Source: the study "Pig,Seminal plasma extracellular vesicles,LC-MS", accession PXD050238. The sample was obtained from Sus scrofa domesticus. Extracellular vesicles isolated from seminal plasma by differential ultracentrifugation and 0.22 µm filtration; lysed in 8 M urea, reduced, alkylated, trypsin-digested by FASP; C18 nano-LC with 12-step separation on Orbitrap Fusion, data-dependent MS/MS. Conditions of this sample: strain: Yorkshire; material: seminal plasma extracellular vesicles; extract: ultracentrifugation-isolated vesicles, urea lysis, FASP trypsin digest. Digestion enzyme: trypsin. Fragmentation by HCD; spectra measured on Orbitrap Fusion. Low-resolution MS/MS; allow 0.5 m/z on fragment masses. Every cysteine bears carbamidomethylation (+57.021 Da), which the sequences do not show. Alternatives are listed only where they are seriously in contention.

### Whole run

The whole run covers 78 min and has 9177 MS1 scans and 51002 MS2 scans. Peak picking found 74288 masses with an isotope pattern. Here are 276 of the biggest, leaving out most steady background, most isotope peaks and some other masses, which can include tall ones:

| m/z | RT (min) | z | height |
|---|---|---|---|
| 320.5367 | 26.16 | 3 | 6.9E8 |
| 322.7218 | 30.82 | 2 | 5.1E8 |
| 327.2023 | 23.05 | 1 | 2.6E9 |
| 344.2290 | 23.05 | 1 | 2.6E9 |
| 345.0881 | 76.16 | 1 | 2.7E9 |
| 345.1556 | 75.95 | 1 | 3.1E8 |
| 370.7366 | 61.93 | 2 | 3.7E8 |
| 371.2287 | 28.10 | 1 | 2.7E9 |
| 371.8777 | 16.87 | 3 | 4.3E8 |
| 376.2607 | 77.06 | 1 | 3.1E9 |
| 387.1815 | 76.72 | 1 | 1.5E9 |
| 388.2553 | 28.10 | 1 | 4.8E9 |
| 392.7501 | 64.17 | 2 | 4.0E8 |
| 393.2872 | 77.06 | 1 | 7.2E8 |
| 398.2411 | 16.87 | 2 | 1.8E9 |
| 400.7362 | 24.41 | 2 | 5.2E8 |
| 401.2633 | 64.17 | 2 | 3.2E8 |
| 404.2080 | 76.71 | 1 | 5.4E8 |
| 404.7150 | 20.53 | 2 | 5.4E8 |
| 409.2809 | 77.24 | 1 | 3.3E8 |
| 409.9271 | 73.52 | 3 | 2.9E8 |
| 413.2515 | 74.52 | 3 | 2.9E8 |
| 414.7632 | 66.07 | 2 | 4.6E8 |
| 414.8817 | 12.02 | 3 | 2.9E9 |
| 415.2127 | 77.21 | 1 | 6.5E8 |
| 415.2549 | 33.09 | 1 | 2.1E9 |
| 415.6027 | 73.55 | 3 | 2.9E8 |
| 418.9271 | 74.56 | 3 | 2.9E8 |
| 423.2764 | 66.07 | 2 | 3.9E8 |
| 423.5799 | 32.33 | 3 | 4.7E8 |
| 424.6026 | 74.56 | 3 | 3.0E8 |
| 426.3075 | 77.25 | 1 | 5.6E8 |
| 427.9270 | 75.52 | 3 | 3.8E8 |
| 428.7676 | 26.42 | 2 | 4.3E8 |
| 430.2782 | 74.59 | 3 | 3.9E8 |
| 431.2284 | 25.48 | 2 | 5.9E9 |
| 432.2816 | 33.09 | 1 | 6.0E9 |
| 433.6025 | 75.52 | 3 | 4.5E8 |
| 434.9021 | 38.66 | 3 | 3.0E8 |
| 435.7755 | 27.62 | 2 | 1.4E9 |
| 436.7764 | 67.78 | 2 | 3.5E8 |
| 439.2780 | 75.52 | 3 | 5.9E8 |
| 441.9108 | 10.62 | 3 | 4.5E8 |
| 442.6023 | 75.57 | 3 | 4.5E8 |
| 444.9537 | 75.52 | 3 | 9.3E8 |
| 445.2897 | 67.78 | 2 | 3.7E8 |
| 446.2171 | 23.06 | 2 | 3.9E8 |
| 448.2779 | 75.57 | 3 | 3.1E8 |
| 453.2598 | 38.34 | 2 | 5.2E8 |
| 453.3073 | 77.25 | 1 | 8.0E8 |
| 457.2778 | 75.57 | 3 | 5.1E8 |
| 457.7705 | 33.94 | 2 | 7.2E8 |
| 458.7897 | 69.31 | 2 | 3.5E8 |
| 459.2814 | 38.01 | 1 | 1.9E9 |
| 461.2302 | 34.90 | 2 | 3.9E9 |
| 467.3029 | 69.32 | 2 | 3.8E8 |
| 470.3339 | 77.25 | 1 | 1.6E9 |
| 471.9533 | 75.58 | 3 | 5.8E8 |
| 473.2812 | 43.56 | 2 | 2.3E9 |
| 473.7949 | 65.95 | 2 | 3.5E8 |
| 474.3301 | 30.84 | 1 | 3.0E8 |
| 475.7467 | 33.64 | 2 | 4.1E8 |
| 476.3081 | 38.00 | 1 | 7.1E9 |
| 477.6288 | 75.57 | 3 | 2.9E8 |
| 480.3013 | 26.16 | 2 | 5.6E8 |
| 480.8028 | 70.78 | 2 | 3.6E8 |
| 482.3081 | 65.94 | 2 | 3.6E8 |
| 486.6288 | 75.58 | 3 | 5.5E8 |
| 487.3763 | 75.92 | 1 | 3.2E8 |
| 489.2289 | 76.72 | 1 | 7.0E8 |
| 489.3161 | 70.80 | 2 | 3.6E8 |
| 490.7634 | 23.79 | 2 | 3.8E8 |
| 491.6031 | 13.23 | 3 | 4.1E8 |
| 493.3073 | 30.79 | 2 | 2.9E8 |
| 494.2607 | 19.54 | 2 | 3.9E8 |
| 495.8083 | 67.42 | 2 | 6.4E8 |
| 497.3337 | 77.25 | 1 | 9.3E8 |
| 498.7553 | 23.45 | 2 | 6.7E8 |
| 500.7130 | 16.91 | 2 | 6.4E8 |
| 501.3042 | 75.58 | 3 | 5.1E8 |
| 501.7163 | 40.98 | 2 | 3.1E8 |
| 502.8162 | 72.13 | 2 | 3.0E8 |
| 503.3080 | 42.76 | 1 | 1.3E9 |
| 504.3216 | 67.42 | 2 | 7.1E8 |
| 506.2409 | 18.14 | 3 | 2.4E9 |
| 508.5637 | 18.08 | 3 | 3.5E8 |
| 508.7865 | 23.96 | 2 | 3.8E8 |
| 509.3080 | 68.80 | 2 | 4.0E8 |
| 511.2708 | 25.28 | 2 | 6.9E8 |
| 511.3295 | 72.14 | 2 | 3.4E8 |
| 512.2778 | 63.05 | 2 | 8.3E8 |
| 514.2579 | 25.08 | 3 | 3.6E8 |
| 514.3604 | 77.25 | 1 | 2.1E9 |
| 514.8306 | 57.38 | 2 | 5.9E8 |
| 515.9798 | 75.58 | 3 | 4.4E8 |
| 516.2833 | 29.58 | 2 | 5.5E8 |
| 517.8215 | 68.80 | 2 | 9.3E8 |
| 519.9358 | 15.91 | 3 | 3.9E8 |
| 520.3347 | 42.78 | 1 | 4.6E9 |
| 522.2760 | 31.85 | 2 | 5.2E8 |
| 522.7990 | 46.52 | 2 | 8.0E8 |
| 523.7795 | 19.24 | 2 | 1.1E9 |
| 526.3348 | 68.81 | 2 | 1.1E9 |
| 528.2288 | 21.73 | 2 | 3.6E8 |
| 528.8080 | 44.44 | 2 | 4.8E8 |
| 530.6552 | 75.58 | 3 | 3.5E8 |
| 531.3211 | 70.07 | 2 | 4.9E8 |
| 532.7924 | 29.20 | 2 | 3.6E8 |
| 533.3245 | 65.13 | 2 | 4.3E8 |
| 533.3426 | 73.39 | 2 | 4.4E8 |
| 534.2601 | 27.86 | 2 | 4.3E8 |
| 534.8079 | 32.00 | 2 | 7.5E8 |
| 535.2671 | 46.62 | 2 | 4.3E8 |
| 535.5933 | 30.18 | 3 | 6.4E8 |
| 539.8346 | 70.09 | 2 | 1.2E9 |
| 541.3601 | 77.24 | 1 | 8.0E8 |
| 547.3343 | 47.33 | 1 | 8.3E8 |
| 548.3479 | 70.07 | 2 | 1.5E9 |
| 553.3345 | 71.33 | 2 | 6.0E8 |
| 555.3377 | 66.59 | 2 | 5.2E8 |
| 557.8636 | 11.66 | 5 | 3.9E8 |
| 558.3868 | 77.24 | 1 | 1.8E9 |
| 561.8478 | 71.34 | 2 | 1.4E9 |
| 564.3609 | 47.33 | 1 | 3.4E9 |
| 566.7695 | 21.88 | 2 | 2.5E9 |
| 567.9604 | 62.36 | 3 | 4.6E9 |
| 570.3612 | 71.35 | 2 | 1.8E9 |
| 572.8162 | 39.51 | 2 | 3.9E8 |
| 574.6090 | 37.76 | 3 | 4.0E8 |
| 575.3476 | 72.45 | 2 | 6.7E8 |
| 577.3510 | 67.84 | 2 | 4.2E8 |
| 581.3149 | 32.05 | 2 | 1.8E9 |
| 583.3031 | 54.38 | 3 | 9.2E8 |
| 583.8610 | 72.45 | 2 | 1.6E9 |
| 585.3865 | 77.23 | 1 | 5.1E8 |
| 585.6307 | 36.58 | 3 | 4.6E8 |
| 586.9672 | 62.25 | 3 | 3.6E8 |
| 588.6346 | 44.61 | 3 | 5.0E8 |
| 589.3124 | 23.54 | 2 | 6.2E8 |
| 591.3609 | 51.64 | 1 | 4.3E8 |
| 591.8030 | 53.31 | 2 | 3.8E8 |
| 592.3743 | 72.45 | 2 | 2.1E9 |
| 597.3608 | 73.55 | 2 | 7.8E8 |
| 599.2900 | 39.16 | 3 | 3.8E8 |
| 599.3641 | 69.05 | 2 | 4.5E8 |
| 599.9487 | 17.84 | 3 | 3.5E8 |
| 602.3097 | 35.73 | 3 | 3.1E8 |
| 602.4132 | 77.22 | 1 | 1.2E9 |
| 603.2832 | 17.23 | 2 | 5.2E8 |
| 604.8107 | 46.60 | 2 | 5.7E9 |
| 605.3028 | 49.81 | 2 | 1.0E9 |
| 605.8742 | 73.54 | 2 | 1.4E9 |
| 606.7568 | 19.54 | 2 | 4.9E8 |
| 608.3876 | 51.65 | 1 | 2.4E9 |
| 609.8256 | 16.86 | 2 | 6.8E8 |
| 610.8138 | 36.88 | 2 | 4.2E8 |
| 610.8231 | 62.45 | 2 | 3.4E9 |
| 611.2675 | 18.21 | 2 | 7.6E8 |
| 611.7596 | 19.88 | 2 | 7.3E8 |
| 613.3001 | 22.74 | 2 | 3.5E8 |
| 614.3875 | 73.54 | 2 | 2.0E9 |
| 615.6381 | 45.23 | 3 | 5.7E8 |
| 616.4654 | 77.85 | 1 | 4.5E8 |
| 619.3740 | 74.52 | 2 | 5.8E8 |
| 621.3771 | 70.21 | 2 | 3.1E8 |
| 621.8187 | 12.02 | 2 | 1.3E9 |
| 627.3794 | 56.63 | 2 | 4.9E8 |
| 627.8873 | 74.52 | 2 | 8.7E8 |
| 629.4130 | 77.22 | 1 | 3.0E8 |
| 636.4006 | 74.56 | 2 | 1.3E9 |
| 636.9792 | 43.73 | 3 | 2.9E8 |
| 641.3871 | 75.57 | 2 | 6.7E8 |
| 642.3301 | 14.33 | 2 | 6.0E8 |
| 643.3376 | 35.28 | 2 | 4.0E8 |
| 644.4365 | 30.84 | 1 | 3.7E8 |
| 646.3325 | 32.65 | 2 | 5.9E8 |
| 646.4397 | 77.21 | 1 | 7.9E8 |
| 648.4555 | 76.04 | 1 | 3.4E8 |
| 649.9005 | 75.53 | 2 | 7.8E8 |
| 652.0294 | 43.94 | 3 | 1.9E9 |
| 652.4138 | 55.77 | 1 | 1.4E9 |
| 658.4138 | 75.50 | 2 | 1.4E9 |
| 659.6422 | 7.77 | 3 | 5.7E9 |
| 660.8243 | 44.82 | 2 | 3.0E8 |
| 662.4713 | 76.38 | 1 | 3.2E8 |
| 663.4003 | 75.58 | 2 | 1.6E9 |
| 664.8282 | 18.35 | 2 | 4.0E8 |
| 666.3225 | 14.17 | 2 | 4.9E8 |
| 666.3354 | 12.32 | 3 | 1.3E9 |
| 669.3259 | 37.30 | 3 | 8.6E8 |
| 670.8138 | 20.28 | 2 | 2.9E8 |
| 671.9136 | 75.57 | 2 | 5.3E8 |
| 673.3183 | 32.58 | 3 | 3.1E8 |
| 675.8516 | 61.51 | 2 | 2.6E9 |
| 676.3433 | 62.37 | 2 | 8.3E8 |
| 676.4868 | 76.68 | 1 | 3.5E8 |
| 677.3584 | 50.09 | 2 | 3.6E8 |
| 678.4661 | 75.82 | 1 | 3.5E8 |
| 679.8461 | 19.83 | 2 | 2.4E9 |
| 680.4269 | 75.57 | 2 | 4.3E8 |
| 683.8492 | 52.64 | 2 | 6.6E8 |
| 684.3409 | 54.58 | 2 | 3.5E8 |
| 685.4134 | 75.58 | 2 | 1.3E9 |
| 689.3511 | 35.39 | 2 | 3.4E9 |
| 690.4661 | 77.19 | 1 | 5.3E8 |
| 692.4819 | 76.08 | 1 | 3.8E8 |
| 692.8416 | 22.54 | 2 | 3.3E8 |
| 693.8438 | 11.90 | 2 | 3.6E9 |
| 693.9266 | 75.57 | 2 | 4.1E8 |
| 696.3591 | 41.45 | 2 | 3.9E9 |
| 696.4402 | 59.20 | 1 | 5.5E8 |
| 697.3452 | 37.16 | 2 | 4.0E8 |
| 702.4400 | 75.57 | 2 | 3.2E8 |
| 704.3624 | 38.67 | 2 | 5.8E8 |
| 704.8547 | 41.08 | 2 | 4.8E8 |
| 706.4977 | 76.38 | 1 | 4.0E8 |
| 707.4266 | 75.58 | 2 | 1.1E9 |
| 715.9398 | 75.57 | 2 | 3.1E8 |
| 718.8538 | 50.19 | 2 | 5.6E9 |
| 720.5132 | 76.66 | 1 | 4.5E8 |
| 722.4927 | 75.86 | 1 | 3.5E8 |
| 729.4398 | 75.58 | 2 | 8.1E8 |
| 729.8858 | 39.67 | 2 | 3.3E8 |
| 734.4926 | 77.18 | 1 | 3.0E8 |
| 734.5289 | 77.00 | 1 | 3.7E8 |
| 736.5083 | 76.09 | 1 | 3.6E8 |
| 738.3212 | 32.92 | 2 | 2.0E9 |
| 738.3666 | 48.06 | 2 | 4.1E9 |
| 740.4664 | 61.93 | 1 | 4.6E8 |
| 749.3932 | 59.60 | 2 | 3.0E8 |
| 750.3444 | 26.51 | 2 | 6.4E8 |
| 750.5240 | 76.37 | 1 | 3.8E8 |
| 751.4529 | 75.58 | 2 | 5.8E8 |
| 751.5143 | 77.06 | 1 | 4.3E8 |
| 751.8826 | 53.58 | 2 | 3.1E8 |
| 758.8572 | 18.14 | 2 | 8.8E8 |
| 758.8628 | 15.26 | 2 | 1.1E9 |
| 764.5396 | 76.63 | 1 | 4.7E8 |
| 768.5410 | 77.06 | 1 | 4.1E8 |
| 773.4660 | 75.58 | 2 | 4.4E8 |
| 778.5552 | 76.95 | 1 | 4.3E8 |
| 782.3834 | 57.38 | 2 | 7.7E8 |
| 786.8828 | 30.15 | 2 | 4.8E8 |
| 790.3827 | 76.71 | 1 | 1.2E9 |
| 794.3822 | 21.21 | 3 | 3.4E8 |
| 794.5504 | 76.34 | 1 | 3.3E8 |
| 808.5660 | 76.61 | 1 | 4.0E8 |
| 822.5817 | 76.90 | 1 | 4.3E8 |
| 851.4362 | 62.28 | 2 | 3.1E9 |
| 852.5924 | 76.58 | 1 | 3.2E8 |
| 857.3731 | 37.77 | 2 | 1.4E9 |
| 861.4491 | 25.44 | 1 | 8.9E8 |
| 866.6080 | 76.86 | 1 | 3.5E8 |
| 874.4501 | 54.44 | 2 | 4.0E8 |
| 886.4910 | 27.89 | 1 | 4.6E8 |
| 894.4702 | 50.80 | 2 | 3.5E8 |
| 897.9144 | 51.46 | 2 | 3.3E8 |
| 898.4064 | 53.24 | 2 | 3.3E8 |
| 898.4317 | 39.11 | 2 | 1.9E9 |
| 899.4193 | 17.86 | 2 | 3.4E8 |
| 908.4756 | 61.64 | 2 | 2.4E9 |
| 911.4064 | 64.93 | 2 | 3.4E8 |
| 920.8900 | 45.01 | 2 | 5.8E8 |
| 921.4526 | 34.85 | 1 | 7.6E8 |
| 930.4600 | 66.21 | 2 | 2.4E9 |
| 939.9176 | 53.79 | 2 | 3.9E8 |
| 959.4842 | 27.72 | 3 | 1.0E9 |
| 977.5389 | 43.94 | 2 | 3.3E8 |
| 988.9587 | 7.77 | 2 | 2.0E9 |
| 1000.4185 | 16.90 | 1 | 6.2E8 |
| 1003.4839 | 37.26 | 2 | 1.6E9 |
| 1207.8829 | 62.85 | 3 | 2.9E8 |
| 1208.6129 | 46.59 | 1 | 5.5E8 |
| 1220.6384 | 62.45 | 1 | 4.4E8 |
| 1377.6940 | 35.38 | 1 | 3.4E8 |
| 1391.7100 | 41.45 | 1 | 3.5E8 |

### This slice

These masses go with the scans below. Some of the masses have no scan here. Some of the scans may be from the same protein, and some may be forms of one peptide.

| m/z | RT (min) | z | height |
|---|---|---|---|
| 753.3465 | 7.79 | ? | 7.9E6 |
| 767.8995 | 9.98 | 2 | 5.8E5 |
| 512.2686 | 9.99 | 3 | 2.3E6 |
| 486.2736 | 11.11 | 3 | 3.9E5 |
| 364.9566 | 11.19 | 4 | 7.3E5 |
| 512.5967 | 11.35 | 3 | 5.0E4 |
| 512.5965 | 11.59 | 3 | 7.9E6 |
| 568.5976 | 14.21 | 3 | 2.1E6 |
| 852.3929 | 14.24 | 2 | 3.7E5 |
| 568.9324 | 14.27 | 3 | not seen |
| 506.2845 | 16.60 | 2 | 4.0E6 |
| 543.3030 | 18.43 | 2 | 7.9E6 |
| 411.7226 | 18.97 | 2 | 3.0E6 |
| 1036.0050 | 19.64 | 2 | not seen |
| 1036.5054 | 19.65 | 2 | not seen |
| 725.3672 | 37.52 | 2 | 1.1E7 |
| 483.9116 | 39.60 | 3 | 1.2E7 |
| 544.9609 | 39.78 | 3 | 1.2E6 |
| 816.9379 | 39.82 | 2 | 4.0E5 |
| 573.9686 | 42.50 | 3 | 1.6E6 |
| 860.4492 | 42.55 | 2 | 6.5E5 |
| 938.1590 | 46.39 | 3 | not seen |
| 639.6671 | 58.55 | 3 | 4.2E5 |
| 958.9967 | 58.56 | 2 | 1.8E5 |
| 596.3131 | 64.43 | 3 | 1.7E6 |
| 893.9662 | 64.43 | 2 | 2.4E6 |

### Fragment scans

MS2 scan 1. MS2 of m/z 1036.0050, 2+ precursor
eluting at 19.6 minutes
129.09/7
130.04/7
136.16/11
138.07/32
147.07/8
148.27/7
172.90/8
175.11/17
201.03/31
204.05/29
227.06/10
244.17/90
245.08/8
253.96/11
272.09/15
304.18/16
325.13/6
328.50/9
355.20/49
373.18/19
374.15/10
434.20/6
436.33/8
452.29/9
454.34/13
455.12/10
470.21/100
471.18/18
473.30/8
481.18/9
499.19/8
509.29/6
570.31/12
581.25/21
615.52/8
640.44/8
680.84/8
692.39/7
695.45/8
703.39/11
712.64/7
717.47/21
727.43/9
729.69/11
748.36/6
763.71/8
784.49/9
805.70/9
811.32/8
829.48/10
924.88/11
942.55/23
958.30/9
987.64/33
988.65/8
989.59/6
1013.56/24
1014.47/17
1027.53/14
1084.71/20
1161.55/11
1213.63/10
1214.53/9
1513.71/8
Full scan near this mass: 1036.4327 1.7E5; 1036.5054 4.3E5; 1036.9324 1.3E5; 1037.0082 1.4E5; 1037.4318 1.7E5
Peak identities: 147.07 -> y1 +K | 470.21 -> y4 +PEP | 784.49 -> y7 +NTV | 942.55 -> y9 +GT | 1013.56 -> y10 +A | 1084.71 -> y11 +A | 1213.63 -> y12 +E | 201.03 -> b2 +AE | 272.09 -> b3 +A | 129.09 -> y1-H2O | 130.04 -> y1-NH3 | 227.06 -> y2-NH3 | 452.29 -> y4-H2O | 355.20 -> b4-H2O | 454.34 -> b5-H2O | 244.17 -> y2 or a3 | 373.18 -> b4 or y3 | 471.18 -> y4+i | 1014.47 -> y10+i | 1214.53 -> y12+i
Best hit: AEATVSGNQEAAGTNTVPEPK
Conf.: almost certain

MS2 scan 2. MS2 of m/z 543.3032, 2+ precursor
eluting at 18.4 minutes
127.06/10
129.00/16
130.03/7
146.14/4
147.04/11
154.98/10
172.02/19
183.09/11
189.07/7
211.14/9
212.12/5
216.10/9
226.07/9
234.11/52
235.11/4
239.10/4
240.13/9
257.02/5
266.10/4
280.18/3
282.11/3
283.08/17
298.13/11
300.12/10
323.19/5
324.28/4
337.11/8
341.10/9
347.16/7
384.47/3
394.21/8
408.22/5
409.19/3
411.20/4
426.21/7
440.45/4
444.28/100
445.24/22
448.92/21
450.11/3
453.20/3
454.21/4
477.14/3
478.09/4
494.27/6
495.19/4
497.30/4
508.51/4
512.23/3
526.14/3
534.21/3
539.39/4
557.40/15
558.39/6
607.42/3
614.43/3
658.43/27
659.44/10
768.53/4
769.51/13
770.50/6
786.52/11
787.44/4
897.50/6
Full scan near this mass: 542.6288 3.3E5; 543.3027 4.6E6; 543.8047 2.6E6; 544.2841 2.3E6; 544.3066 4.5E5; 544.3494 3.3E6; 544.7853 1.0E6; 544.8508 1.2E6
Peak identities: 147.04 -> y1 +K | 234.11 -> y2 +S | 347.16 -> y3 +I | 444.28 -> y4 +P | 557.40 -> y5 +L | 658.43 -> y6 +T | 786.52 -> y7 +Q | 172.02 -> b2 +GN | 300.12 -> b3 +Q | 129.00 -> y1-H2O | 216.10 -> y2-H2O | 426.21 -> y4-H2O | 539.39 -> y5-H2O | 768.53 -> y7-H2O | 769.51 -> y7-NH3 | 897.50 -> y8-NH3 | 448.92 -> y8-H2O²⁺ | 154.98 -> b2-NH3 | 282.11 -> b3-H2O | 283.08 -> b3-NH3 | 411.20 -> b4-NH3 | 512.23 -> b5-NH3 | 445.24 -> y4+i | 558.39 -> y5+i | 659.44 -> y6+i | 770.50 -> y7-NH3+i | 787.44 -> y7+i
Best hit: GNQQTLPISK
Conf.: almost certain

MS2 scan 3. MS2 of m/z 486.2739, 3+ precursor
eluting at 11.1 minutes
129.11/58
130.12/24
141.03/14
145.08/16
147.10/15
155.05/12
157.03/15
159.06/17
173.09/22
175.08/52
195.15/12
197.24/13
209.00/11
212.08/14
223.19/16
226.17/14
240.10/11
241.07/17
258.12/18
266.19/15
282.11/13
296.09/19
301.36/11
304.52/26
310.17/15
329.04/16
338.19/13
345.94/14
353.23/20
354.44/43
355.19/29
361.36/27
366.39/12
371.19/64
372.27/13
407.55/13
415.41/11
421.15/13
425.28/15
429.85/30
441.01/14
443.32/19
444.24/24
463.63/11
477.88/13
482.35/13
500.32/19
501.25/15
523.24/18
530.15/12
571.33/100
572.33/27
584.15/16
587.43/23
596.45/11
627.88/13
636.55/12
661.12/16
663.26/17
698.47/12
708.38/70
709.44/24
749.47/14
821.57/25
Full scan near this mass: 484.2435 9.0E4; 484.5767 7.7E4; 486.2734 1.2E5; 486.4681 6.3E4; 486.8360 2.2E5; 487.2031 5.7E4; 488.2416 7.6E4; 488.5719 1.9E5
Peak identities: 175.08 -> y1 +R | 371.19 -> y3 +PV | 500.32 -> y4 +E | 571.33 -> y5 +A | 708.38 -> y6 +H | 354.44 -> y6²⁺ | 596.45 -> y10²⁺ | 266.19 -> b2 +HK | 523.24 -> b4 +EQ | 749.47 -> b6 +LL | 353.23 -> y3-H2O | 372.27 -> y3+i | 572.33 -> y5+i | 709.44 -> y6+i
Best hit: HKEQLLHAEPVR
Conf.: almost certain

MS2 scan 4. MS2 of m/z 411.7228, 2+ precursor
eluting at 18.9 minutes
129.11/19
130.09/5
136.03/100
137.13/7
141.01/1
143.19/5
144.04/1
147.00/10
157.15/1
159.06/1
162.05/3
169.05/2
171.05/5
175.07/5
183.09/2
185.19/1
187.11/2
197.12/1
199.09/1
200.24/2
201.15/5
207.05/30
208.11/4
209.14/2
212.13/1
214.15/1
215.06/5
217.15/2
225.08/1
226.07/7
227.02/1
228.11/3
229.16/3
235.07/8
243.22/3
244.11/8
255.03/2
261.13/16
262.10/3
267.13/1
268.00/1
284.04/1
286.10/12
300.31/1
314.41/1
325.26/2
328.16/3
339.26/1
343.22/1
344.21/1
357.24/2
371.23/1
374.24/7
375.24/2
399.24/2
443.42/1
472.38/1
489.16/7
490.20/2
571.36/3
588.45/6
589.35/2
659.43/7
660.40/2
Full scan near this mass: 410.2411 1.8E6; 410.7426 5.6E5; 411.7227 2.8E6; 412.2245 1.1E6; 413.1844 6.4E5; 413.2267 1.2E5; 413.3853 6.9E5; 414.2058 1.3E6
Peak identities: 147.00 -> y1 +K | 261.13 -> y2 +N | 374.24 -> y3 +L | 489.16 -> y4 +D | 588.45 -> y5 +V | 235.07 -> b2 +YA | 129.11 -> y1-H2O | 243.22 -> y2-H2O | 244.11 -> y2-NH3 | 571.36 -> y5-NH3 | 207.05 -> a2 | 286.10 -> y5-H2O²⁺ or y5-NH3²⁺ | 375.24 -> y3+i | 490.20 -> y4+i | 589.35 -> y5+i
Best hit: YAVDLNK
Conf.: almost certain

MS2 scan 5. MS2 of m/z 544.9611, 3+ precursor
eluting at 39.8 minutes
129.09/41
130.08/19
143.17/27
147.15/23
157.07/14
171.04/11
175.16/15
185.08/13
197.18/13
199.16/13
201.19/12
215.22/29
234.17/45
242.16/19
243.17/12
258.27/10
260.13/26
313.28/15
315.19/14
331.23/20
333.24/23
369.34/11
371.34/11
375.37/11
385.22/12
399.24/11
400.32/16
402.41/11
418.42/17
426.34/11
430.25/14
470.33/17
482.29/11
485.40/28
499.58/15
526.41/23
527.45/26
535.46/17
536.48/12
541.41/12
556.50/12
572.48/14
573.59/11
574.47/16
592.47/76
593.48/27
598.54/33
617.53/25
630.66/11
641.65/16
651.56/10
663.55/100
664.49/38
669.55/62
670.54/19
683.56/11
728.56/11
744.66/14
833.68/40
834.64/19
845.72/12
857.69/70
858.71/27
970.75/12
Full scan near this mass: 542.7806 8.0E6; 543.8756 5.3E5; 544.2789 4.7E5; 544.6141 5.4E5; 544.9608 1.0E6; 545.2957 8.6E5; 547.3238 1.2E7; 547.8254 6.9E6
Peak identities: 147.15 -> y1 +K | 234.17 -> y2 +S | 333.24 -> y3 +V | 535.46 -> y5 +SD | 592.47 -> y6 +G | 663.55 -> y7 +A | 833.68 -> y9 +GI | 315.19 -> b3 +KAD | 485.40 -> b5 +IG | 598.54 -> b6 +I | 669.55 -> b7 +A | 857.69 -> b9 +MG | 970.75 -> b10 +I | 574.47 -> y6-H2O | 664.49 -> y7+i | 670.54 -> b7+i | 834.64 -> y9+i | 858.71 -> b9+i
Best hit: KADIGIAMGIAGSDVSK
Conf.: almost certain

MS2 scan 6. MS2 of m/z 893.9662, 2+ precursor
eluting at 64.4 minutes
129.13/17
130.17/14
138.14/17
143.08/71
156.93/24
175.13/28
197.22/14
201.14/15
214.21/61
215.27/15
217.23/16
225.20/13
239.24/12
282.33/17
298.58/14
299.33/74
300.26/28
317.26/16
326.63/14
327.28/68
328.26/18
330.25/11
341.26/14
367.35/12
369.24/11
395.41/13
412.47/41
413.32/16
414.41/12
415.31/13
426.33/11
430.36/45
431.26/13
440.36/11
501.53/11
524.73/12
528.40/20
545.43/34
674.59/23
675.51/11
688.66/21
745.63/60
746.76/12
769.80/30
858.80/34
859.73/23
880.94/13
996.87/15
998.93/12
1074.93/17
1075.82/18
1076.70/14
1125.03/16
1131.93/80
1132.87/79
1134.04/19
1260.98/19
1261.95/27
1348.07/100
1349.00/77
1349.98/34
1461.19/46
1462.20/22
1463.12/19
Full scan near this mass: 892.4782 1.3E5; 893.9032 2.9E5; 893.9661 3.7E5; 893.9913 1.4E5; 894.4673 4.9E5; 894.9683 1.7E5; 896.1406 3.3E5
Peak identities: 175.13 -> y1 +R | 317.26 -> y3 +AA | 430.36 -> y4 +I | 545.43 -> y5 +D | 674.59 -> y6 +E | 745.63 -> y7 +A | 858.80 -> y8 +I | 1074.93 -> y10 +SE | 1131.93 -> y11 +G | 1260.98 -> y12 +E | 1348.07 -> y13 +S | 1461.19 -> y14 +I | 214.21 -> b3 +GVG | 327.28 -> b4 +I | 440.36 -> b5 +I | 528.40 -> y5-NH3 | 129.13 -> a2 | 299.33 -> y3-H2O or a4 | 412.47 -> y4-H2O or a5 | 431.26 -> y4+i | 675.51 -> y6+i | 746.76 -> y7+i | 859.73 -> y8+i | 1349.00 -> y13+i | 1462.20 -> y14+i
Best hit: GVGIISEGSEIAEDIAAR
Conf.: almost certain

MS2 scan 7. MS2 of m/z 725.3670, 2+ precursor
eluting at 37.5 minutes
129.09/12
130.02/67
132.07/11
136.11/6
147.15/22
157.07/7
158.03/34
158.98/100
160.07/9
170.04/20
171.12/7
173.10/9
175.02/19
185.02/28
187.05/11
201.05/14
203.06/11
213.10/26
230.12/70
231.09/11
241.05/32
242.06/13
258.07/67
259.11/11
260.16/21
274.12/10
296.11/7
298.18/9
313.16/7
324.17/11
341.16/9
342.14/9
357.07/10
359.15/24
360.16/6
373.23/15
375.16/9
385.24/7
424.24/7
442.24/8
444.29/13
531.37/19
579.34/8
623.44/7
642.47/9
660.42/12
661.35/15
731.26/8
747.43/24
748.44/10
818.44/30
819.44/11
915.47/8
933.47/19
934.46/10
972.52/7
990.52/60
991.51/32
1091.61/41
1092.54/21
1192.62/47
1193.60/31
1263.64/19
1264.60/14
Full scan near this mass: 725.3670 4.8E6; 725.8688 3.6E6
Peak identities: 147.15 -> y1 +K | 260.16 -> y2 +L | 373.23 -> y3 +L | 444.29 -> y4 +A | 531.37 -> y5 +S | 660.42 -> y6 +E | 747.43 -> y7 +S | 818.44 -> y8 +A | 933.47 -> y9 +D | 990.52 -> y10 +G | 1091.61 -> y11 +T | 1192.62 -> y12 +T | 1263.64 -> y13 +A | 258.07 -> b2 +WA | 359.15 -> b3 +T | 129.09 -> y1-H2O | 642.47 -> y6-H2O | 915.47 -> y9-H2O | 972.52 -> y10-H2O | 623.44 -> y13-H2O²⁺ | 341.16 -> b3-H2O | 442.24 -> b4-H2O | 230.12 -> a2 | 360.16 -> b3+i | 748.44 -> y7+i | 819.44 -> y8+i | 934.46 -> y9+i | 991.51 -> y10+i | 1092.54 -> y11+i | 1193.60 -> y12+i | 1264.60 -> y13+i
Best hit: WATTGDASESALLK
Conf.: almost certain

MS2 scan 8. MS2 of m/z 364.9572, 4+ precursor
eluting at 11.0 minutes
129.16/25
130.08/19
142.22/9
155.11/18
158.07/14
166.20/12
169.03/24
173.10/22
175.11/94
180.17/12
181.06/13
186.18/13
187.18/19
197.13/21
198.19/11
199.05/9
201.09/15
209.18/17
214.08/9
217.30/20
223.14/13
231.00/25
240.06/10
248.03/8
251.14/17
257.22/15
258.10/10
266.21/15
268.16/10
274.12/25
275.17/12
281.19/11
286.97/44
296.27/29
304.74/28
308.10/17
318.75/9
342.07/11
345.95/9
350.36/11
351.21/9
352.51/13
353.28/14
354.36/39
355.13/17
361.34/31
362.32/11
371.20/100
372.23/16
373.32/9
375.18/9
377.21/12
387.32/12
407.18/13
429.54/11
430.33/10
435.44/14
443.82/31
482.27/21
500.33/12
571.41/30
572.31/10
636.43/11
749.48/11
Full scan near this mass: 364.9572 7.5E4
The same neutral mass as scan 3, at another charge and at about the same time. The peaks in common include that scan's b2, b6, y1, y3, y4 and y5.
Peak identities: 175.11 -> y1 +R | 274.12 -> y2 +V | 371.20 -> y3 +P | 500.33 -> y4 +E | 571.41 -> y5 +A | 266.21 -> b2 +HK | 636.43 -> b5 +EQL | 318.75 -> b5²⁺ | 749.48 -> b6 +L | 375.18 -> b6²⁺ | 443.82 -> b7²⁺ +H | 377.21 -> b3-H2O | 372.23 -> y3+i | 572.31 -> y5+i
Best hit: HKEQLLHAEPVR
Conf.: almost certain

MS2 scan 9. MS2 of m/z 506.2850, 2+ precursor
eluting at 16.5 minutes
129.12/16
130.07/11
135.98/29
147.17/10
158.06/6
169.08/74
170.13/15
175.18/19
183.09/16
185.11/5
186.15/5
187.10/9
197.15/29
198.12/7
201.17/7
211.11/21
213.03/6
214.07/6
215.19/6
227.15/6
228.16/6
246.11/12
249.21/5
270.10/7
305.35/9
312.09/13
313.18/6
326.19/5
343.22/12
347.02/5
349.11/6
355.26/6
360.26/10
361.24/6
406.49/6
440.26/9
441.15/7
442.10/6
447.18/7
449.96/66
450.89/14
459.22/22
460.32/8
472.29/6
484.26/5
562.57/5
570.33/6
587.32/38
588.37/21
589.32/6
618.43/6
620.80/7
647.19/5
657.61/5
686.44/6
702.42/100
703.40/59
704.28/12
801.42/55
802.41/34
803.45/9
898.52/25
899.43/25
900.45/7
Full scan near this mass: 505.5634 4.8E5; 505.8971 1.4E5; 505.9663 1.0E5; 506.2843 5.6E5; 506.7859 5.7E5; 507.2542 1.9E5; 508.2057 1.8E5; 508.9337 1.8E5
Peak identities: 175.18 -> y1 +R | 246.11 -> y2 +A | 360.26 -> y3 +N | 459.22 -> y4 +V | 587.32 -> y5 +Q | 702.42 -> y6 +D | 801.42 -> y7 +V | 898.52 -> y8 +P | 449.96 -> y8²⁺ | 211.11 -> b2 +IP | 158.06 -> y1-NH3 | 228.16 -> y2-H2O | 570.33 -> y5-NH3 | 183.09 -> a2 | 460.32 -> y4+i | 703.40 -> y6+i | 802.41 -> y7+i
Best hit: IPVDQVNAR
Conf.: almost certain

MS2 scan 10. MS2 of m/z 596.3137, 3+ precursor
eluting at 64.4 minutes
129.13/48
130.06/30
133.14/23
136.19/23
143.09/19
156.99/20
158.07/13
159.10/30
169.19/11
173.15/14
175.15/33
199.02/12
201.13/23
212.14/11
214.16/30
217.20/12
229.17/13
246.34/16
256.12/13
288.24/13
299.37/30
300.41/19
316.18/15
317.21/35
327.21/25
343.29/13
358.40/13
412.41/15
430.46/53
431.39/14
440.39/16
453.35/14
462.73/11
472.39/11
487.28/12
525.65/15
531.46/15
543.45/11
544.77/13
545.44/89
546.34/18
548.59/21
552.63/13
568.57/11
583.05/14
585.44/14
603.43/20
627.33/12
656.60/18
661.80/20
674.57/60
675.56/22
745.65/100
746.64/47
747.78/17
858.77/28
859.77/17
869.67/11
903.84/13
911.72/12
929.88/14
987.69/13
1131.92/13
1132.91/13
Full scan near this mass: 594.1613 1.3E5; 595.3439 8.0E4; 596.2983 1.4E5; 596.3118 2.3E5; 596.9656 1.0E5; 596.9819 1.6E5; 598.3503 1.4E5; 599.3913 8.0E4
Same neutral mass as scan 6, at another charge and at about the same time. The peaks in common include that scan's b3, b4, b5, y1, y3, y4, y5 and y7.
Peak identities: 175.15 -> y1 +R | 246.34 -> y2 +A | 317.21 -> y3 +A | 159.10 -> y3²⁺ | 430.46 -> y4 +I | 545.44 -> y5 +D | 745.65 -> y7 +AE | 987.69 -> y9 +EI | 214.16 -> b3 +GVG | 327.21 -> b4 +I | 440.39 -> b5 +I | 229.17 -> y2-NH3 | 548.59 -> b12-H2O²⁺ | 129.13 -> a2 | 412.41 -> y4-H2O or a5 | 674.57 -> y6 or y13²⁺ | 431.39 -> y4+i | 546.34 -> y5+i | 746.64 -> y7+i
Best hit: GVGIISEGSEIAEDIAAR
Conf.: almost certain

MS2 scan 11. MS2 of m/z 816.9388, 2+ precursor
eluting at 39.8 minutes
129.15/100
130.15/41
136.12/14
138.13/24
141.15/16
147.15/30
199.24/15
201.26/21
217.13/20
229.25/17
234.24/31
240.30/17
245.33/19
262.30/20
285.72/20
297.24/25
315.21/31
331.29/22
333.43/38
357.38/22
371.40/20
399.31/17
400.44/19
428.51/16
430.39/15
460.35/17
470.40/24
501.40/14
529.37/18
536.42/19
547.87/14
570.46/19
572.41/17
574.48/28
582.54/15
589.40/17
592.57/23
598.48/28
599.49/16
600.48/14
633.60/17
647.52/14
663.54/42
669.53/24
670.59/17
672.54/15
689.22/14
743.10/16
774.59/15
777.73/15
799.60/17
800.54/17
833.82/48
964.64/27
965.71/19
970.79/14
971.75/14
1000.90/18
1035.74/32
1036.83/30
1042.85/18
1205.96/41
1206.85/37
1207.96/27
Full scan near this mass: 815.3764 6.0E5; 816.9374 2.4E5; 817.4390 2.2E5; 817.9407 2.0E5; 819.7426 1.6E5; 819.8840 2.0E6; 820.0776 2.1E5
The same neutral mass as scan 5, in a different charge state and at about the same time. Shared peaks include scan 5's b7, b10, y1, y2, y3, y6, y7 and y9.
Peak identities: 147.15 -> y1 +K | 234.24 -> y2 +S | 333.43 -> y3 +V | 592.57 -> y6 +GSD | 663.54 -> y7 +A | 833.82 -> y9 +GI | 964.64 -> y10 +M | 1035.74 -> y11 +A | 1205.96 -> y13 +GI | 315.21 -> b3 +KAD | 428.51 -> b4 +I | 598.48 -> b6 +GI | 669.53 -> b7 +A | 970.79 -> b10 +MGI | 129.15 -> y1-H2O | 430.39 -> y4-H2O | 574.48 -> y6-H2O | 297.24 -> b3-H2O | 400.44 -> a4 | 570.46 -> a6 | 965.71 -> y10+i | 1206.85 -> y13+i
Best hit: KADIGIAMGIAGSDVSK
Conf.: almost certain

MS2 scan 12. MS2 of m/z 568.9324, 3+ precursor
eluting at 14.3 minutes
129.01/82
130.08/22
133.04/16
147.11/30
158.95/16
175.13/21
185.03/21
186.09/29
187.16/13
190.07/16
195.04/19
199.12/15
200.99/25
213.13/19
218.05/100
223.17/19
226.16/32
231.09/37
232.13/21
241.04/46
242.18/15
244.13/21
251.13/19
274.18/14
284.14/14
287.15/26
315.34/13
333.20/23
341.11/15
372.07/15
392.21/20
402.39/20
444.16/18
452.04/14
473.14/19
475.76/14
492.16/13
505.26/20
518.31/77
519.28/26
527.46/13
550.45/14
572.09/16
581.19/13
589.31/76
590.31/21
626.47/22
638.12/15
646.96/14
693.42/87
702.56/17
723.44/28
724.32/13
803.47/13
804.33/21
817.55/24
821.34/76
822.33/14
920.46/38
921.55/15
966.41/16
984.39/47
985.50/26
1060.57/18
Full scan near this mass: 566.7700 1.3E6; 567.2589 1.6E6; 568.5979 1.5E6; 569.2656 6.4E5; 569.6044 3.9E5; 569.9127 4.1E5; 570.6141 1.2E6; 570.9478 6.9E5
Peak identities: 147.11 -> y1 +K | 218.05 -> y2 +A | 333.20 -> y3 +D | 518.31 -> y5 +GQ | 589.31 -> y6 +A | 817.55 -> y8 +DL | 1060.57 -> y10 +DK | 723.44 -> y14²⁺ | 241.04 -> b2-H2O | 984.39 -> b9-H2O | 231.09 -> a2 | 444.16 -> b8²⁺ or y4-NH3 | 519.28 -> y5+i | 590.31 -> y6+i | 985.50 -> b9-H2O+i
Best hit: EEGDNVDKDLAGQDAK at M+1
Conf.: almost certain

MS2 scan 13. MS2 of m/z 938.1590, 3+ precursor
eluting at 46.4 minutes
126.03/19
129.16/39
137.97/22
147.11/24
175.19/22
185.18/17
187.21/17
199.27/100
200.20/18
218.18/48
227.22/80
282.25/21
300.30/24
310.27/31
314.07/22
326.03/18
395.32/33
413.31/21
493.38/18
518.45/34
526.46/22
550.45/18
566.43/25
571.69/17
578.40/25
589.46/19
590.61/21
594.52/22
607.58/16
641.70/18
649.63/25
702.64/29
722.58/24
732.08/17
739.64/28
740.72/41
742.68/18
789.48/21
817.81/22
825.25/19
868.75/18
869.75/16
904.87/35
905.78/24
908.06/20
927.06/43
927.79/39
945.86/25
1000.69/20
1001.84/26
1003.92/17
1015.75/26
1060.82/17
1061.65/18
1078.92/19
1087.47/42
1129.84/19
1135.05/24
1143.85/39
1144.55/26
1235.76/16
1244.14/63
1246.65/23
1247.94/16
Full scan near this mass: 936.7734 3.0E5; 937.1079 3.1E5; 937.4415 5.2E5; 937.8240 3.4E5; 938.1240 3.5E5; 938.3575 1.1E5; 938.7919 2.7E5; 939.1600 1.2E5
Peak identities: 147.11 -> y1 +K | 218.18 -> y2 +A | 518.45 -> y5 +GQD | 589.46 -> y6 +A | 702.64 -> y7 +L | 945.86 -> y9 +KD | 1060.82 -> y10 +D | 1087.47 -> y20²⁺ | 1143.85 -> y21²⁺ +L | 227.22 -> b2 +IL | 413.31 -> b4 +VS | 526.46 -> b5 +L | 129.16 -> y1-H2O | 199.27 -> a2 | 739.64 -> a7
Best hit: ILVSLLQANREEGDNVDKDLAGQDAK at M+1
Conf.: highly likely
Alternative assignments: ILVSLLQAN(deam)REEGDNVDKDLAGQDAK (less likely); ILVSLLQANREEGDN(deam)VDKDLAGQDAK (less likely)
Either deamidation, or the instrument picked a heavier isotope.

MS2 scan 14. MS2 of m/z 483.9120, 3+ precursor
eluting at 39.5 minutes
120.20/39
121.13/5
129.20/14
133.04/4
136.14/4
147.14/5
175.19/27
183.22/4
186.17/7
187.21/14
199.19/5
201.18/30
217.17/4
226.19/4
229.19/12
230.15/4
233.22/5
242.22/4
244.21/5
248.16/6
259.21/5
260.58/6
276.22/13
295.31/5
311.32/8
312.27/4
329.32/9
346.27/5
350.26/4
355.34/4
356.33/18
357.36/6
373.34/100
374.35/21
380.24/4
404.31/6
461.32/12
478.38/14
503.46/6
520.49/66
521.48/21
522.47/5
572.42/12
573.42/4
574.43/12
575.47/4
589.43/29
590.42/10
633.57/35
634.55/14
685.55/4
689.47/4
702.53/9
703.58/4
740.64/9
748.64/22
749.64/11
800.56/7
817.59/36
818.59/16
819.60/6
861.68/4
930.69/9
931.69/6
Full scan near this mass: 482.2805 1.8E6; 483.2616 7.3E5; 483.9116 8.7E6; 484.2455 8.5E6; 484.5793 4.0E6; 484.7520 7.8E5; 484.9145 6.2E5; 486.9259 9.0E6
Peak identities: 147.14 -> y1 +K | 373.34 -> y3 +LL | 187.21 -> y3²⁺ | 129.20 -> y1-H2O | 242.22 -> y2-H2O | 355.34 -> y3-H2O | 356.33 -> y3-NH3 | 357.36 -> y3-NH3+i
Best hit: WATTGDASESALLK
Conf.: about even

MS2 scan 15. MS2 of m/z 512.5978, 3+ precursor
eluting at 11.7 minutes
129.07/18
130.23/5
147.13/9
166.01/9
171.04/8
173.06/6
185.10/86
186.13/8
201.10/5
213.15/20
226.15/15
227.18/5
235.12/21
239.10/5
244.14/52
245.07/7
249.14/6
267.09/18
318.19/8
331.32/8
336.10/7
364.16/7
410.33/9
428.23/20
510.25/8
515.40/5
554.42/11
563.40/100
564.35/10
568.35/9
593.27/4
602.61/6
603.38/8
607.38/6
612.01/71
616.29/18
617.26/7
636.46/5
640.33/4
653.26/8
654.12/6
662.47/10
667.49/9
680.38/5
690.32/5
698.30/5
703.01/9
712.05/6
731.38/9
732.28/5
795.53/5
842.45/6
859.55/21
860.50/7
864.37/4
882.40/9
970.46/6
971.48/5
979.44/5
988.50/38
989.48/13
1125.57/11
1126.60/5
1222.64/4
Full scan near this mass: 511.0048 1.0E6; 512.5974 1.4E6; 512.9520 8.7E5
Peak identities: 147.13 -> y1 +K | 244.14 -> y2 +P | 331.32 -> y3 +S | 428.23 -> y4 +P | 515.40 -> y5 +S | 616.29 -> y6 +T | 731.38 -> y7 +N(deam) | 859.55 -> y8 +Q | 988.50 -> y9 +E | 1125.57 -> y10 +H | 563.40 -> y10²⁺ | 1222.64 -> y11 +P | 612.01 -> y11²⁺ | 662.47 -> y12²⁺ +T | 712.05 -> y13²⁺ +V | 213.15 -> b2 +IV | 129.07 -> y1-H2O | 226.15 -> y2-H2O | 410.33 -> y4-H2O | 970.46 -> y9-H2O | 554.42 -> y10-H2O²⁺ | 703.01 -> y13-H2O²⁺ | 185.10 -> a2 | 617.26 -> y6+i | 732.28 -> y7+i | 860.50 -> y8+i | 989.48 -> y9+i | 1126.60 -> y10+i
Best hit: IVTPHEQN(deam)TSPSPK
Conf.: highly likely

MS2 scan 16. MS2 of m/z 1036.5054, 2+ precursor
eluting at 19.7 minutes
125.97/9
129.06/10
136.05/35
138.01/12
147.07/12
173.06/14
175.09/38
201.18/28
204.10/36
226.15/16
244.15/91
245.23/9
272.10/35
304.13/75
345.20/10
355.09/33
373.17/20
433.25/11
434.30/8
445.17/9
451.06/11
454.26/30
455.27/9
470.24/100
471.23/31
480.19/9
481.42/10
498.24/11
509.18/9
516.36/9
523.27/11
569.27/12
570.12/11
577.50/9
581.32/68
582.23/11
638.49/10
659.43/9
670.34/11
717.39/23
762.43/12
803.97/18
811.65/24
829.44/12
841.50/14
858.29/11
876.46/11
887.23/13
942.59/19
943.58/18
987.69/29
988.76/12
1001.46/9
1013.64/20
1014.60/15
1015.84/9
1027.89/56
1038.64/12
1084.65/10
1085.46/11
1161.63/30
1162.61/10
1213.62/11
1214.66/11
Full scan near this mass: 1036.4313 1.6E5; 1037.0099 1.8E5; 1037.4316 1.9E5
Peak identities: 147.07 -> y1 +K | 470.24 -> y4 +PEP | 569.27 -> y5 +V | 670.34 -> y6 +T | 942.59 -> y9 +GTN | 1013.64 -> y10 +A | 1084.65 -> y11 +A | 1213.62 -> y12 +E | 201.18 -> b2 +AE | 272.10 -> b3 +A | 858.29 -> b9 | 129.06 -> y1-H2O | 226.15 -> y2-H2O | 355.09 -> b4-H2O | 454.26 -> b5-H2O | 173.06 -> a2 | 345.20 -> a4 | 244.15 -> y2 or a3 | 373.17 -> y3 or b4 | 1027.89 -> precursor-NH3²⁺ | 455.27 -> b5-H2O+i | 471.23 -> y4+i | 1014.60 -> y10+i
Best hit: AEATVSGNQEAAGTNTVPEPK at M+1
Conf.: almost certain

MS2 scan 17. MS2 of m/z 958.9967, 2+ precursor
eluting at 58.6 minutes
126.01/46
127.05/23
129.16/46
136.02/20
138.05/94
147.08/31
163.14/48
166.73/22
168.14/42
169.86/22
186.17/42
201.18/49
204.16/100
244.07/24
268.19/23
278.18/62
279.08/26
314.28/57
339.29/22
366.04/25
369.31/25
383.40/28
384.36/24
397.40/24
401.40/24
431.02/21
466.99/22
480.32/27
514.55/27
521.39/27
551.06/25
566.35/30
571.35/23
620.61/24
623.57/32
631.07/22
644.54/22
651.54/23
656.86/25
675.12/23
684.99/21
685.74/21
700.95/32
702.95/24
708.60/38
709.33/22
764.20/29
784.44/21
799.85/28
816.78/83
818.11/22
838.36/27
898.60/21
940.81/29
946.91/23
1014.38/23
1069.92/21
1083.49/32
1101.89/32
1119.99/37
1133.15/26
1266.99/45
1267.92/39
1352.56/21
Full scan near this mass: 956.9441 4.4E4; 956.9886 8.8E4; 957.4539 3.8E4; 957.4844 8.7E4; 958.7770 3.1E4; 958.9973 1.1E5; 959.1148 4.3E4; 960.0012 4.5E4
Peak identities: 147.08 -> y1 +K | 278.18 -> y2 +M | 620.61 -> y6 | 816.78 -> y8 +PV | 1119.99 -> y11 +STD | 1266.99 -> y12 +F | 201.18 -> b2 +EA | 314.28 -> b3 +I | 514.55 -> b5 +LS | 651.54 -> b6 +H | 1101.89 -> b10 | 764.20 -> b15²⁺ | 129.16 -> y1-H2O | 623.57 -> a6 | 1267.92 -> y12+i
Best hit: EAILSHFSTDPVAASIMK
Conf.: almost certain

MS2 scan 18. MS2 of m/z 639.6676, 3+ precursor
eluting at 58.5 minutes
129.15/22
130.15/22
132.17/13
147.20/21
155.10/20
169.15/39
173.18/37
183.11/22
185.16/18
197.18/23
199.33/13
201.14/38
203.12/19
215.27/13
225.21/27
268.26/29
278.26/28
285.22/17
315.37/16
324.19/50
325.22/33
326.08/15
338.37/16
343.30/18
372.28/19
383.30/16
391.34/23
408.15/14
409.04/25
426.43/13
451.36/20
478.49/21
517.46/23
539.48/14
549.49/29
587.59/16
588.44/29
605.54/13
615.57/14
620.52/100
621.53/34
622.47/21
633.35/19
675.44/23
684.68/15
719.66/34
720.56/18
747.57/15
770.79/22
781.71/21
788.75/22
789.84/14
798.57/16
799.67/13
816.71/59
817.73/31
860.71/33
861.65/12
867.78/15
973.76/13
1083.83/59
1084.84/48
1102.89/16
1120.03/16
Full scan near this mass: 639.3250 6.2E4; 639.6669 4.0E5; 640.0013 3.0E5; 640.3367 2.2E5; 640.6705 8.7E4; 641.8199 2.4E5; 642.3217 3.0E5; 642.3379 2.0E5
The same neutral mass as scan 17, in a different charge state and at about the same time. Shared peaks include scan 17's b2, y1, y2, y6 and y8.
Peak identities: 147.20 -> y1 +K | 278.26 -> y2 +M | 391.34 -> y3 +I | 478.49 -> y4 +S | 549.49 -> y5 +A | 620.52 -> y6 +A | 719.66 -> y7 +V | 816.71 -> y8 +P | 409.04 -> y8²⁺ | 201.14 -> b2 +EA | 798.57 -> b7 | 130.15 -> y1-NH3 | 173.18 -> a2 | 621.53 -> y6+i | 817.73 -> y8+i
Best hit: EAILSHFSTDPVAASIMK
Conf.: almost certain

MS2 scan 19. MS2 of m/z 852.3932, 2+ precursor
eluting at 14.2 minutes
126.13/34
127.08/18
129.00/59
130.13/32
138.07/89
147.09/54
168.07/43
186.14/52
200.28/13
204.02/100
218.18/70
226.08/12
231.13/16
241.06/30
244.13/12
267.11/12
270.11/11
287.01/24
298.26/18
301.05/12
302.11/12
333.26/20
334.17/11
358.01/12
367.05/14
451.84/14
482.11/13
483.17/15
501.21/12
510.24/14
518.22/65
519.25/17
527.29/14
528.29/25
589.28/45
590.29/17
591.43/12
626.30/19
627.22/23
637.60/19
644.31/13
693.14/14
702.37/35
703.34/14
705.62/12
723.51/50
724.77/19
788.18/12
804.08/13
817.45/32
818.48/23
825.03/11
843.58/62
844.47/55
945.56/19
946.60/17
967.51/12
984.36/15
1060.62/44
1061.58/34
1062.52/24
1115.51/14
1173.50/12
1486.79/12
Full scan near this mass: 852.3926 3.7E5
Peak identities: 147.09 -> y1 +K | 218.18 -> y2 +A | 333.26 -> y3 +D | 518.22 -> y5 +GQ | 589.28 -> y6 +A | 702.37 -> y7 +L | 817.45 -> y8 +D | 945.56 -> y9 +K | 1060.62 -> y10 +D | 637.60 -> y12²⁺ +NV | 723.51 -> y14²⁺ +GD | 788.18 -> y15²⁺ +E | 644.31 -> b6 | 1115.51 -> b10 | 501.21 -> y5-NH3 | 241.06 -> b2-H2O | 298.26 -> b3-H2O | 527.29 -> b5-H2O | 528.29 -> b5-NH3 | 626.30 -> b6-H2O | 627.22 -> b6-NH3 | 984.36 -> b9-H2O | 231.13 -> a2 | 843.58 -> precursor-H2O²⁺ | 519.25 -> y5+i | 590.29 -> y6+i | 703.34 -> y7+i | 1061.58 -> y10+i
Best hit: EEGDNVDKDLAGQDAK
Conf.: almost certain

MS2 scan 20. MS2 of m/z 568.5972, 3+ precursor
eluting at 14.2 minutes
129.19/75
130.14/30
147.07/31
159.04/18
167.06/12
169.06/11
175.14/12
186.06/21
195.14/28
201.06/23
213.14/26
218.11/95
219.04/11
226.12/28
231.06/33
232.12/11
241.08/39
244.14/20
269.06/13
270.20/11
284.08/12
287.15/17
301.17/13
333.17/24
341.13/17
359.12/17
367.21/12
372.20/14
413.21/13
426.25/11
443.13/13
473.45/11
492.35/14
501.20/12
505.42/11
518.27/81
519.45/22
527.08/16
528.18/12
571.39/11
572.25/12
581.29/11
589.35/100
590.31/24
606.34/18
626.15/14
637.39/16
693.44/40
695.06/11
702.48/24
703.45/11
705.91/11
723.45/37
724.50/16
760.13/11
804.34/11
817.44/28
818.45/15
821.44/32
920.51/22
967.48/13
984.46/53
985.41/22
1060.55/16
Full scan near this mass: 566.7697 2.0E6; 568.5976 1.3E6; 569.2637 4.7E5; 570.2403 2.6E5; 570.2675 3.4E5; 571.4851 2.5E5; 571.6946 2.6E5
Same neutral mass as scan 19, in a different charge state and at about the same time. Shared peaks include that scan's y3, y5, y6, y7, y8, y10, y12²⁺ and y14²⁺.
Peak identities: 147.07 -> y1 +K | 218.11 -> y2 +A | 333.17 -> y3 +D | 167.06 -> y3²⁺ | 518.27 -> y5 +GQ | 589.35 -> y6 +A | 702.48 -> y7 +L | 817.44 -> y8 +D | 473.45 -> y9²⁺ +K | 1060.55 -> y10 +D | 637.39 -> y12²⁺ +NV | 695.06 -> y13²⁺ +D | 723.45 -> y14²⁺ +G | 129.19 -> y1-H2O | 501.20 -> y5-NH3 | 572.25 -> y6-NH3 | 241.08 -> b2-H2O | 231.06 -> a2 | 571.39 -> y11-H2O²⁺ or y6-H2O | 519.45 -> y5+i | 590.31 -> y6+i | 703.45 -> y7+i | 818.45 -> y8+i
Best hit: EEGDNVDKDLAGQDAK
Conf.: almost certain

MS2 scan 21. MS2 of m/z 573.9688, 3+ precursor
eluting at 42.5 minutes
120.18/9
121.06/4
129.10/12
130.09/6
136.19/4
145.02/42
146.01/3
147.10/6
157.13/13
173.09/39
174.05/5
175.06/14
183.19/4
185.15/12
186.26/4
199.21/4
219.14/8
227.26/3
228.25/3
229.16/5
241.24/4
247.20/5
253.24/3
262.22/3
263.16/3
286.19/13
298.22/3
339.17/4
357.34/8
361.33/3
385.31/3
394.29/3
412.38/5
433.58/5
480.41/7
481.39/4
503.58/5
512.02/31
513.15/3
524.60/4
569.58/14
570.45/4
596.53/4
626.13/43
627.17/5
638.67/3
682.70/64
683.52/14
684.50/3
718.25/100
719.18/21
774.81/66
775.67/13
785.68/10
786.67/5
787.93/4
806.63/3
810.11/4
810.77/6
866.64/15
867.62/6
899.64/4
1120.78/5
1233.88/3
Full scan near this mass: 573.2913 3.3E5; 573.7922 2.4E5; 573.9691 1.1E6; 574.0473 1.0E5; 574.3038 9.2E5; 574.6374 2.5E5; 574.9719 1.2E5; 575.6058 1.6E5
Peak identities: 175.06 -> y1 +R | 480.41 -> y4 +YAA | 385.31 -> y6²⁺ +CE | 866.64 -> y7 +P | 512.02 -> y8²⁺ +R | 569.58 -> y9²⁺ +D | 626.13 -> y10²⁺ +L | 682.70 -> y11²⁺ +L | 718.25 -> y12²⁺ +A | 774.81 -> y13²⁺ +L | 810.11 -> y14²⁺ +A | 173.09 -> b2 +TA | 286.19 -> b3 +L | 357.34 -> b4 +A | 157.13 -> y1-H2O | 229.16 -> y2-NH3 | 339.17 -> b4-H2O | 145.02 -> a2 | 136.19 -> imm. Y | 867.62 -> y7+i
Best hit: TALALLDRPCEYAAR
Conf.: almost certain

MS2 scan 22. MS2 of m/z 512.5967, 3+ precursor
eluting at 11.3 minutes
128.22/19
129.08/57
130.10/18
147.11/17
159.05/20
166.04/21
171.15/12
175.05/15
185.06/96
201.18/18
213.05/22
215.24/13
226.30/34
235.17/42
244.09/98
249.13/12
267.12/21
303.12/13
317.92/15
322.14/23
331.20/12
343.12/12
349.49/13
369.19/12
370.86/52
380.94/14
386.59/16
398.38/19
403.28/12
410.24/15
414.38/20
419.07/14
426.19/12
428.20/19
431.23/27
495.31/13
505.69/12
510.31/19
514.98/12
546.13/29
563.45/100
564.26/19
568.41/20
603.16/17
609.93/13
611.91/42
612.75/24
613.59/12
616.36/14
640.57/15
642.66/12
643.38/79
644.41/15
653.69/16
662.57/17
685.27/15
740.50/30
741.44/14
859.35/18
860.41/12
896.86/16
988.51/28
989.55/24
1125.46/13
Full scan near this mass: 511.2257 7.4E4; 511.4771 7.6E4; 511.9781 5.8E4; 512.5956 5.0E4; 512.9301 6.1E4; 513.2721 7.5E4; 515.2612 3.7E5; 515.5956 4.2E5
The same precursor as scan 15 and at about the same time. Shared peaks include scan 15's y4, y6, y8, y9, y10, y10²⁺, y11²⁺ and y12²⁺.
Peak identities: 147.11 -> y1 +K | 244.09 -> y2 +P | 331.20 -> y3 +S | 428.20 -> y4 +P | 616.36 -> y6 +TS | 859.35 -> y8 +QN(deam) | 988.51 -> y9 +E | 1125.46 -> y10 +H | 563.45 -> y10²⁺ | 611.91 -> y11²⁺ +P | 662.57 -> y12²⁺ +T | 213.05 -> b2 +IV | 403.28 -> b7²⁺ | 129.08 -> y1-H2O | 226.30 -> y2-H2O | 410.24 -> y4-H2O | 185.06 -> a2 | 860.41 -> y8+i
Best hit: IVTPHEQN(deam)TSPSPK
Conf.: highly likely
Alternative assignments: IVTPHEQ(deam)NTSPSPK (less likely)
The doubt is over which residue is modified.

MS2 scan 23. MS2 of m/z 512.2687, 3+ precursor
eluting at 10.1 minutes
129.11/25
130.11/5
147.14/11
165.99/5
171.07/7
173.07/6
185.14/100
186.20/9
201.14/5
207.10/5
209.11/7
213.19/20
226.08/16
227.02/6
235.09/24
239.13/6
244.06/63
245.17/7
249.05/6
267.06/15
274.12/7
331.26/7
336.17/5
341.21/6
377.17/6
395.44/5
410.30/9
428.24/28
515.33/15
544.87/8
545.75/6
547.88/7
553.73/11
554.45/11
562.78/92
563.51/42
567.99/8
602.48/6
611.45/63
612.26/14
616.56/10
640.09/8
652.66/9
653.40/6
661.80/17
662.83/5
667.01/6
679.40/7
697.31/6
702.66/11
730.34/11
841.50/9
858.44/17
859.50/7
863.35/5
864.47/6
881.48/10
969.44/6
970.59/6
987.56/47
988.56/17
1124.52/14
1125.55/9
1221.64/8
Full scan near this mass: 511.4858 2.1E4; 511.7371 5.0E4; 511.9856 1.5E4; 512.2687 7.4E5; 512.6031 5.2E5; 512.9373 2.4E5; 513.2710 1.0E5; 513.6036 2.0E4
Relative to scan 22, the neutral mass is about 0.98 Da lighter. Recurring here: that scan's b2, y1, y2, y3, y4 and y11²⁺.
Peak identities: 147.14 -> y1 +K | 244.06 -> y2 +P | 331.26 -> y3 +S | 428.24 -> y4 +P | 515.33 -> y5 +S | 730.34 -> y7 +NT | 858.44 -> y8 +Q | 987.56 -> y9 +E | 1124.52 -> y10 +H | 562.78 -> y10²⁺ | 1221.64 -> y11 +P | 611.45 -> y11²⁺ | 661.80 -> y12²⁺ +T | 213.19 -> b2 +IV | 554.45 -> b10²⁺ | 129.11 -> y1-H2O | 226.08 -> y2-H2O | 410.30 -> y4-H2O | 969.44 -> y9-H2O | 553.73 -> y10-H2O²⁺ | 185.14 -> a2 | 859.50 -> y8+i | 988.56 -> y9+i | 1125.55 -> y10+i
Best hit: IVTPHEQNTSPSPK
Conf.: almost certain

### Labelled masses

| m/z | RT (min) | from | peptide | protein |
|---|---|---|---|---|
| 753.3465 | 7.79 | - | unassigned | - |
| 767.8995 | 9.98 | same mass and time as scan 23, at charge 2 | IVTPHEQNTSPSPK | ATP1A4 |
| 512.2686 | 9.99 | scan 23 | IVTPHEQNTSPSPK | ATP1A4 |
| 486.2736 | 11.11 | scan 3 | HKEQLLHAEPVR | UBXN6 |
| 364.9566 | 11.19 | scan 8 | HKEQLLHAEPVR | UBXN6 |
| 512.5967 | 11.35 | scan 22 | IVTPHEQN(deam)TSPSPK (site uncertain) | ATP1A4 |
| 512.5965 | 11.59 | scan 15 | IVTPHEQN(deam)TSPSPK | ATP1A4 |
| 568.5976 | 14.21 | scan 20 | EEGDNVDKDLAGQDAK | Annexin (A0A8D0QD53) |
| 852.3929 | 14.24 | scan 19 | EEGDNVDKDLAGQDAK | Annexin (A0A8D0QD53) |
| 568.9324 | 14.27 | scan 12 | EEGDNVDKDLAGQDAK at M+1 | Annexin (A0A8D0QD53) |
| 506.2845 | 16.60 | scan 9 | IPVDQVNAR | ATP1A4 |
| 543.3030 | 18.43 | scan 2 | GNQQTLPISK | ATP1A4 |
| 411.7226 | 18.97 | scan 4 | YAVDLNK | ATP1A4 |
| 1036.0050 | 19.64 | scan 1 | AEATVSGNQEAAGTNTVPEPK | UBXN6 |
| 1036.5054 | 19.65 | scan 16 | AEATVSGNQEAAGTNTVPEPK at M+1 | UBXN6 |
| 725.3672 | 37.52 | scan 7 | WATTGDASESALLK | ATP1A4 |
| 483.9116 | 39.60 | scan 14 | WATTGDASESALLK (uncertain) | ATP1A4, if the peptide is right |
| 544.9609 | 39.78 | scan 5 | KADIGIAMGIAGSDVSK | ATP1A4 |
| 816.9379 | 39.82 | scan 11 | KADIGIAMGIAGSDVSK | ATP1A4 |
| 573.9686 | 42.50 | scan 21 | TALALLDRPCEYAAR | Annexin (A0A8D0QD53) |
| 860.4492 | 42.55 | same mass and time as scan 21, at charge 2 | TALALLDRPCEYAAR | Annexin (A0A8D0QD53) |
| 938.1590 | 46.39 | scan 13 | ILVSLLQANREEGDNVDKDLAGQDAK at M+1 | Annexin (A0A8D0QD53) |
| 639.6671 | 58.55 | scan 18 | EAILSHFSTDPVAASIMK | UBXN6 |
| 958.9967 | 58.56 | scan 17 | EAILSHFSTDPVAASIMK | UBXN6 |
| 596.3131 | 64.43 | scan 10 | GVGIISEGSEIAEDIAAR | ATP1A4 |
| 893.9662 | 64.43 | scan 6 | GVGIISEGSEIAEDIAAR | ATP1A4 |

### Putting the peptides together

- Scans 1, 3, 8, 16, 17 and 18: 3 peptides of UBX domain-containing protein 6 (UBXN6, A0A287AXN7). These scans cover residues 204-224, 258-275 and 371-382 of its 556 residues.
- Scans 2, 4, 5, 6, 7, 9, 10, 11, 15, 22 and 23: 7 peptides of Sodium/potassium-transporting ATPase subunit alpha (ATP1A4, A0A344X2S4). These scans cover residues 9-22, 64-70, 444-467, 637-654, 657-665 and 734-750 of its 1030 residues. Scan 14 may belong here too.
- Scans 12, 13, 19, 20 and 21: 3 peptides of Annexin (A0A8D0QD53). These scans cover residues 133-147 and 205-230 of its 370 residues.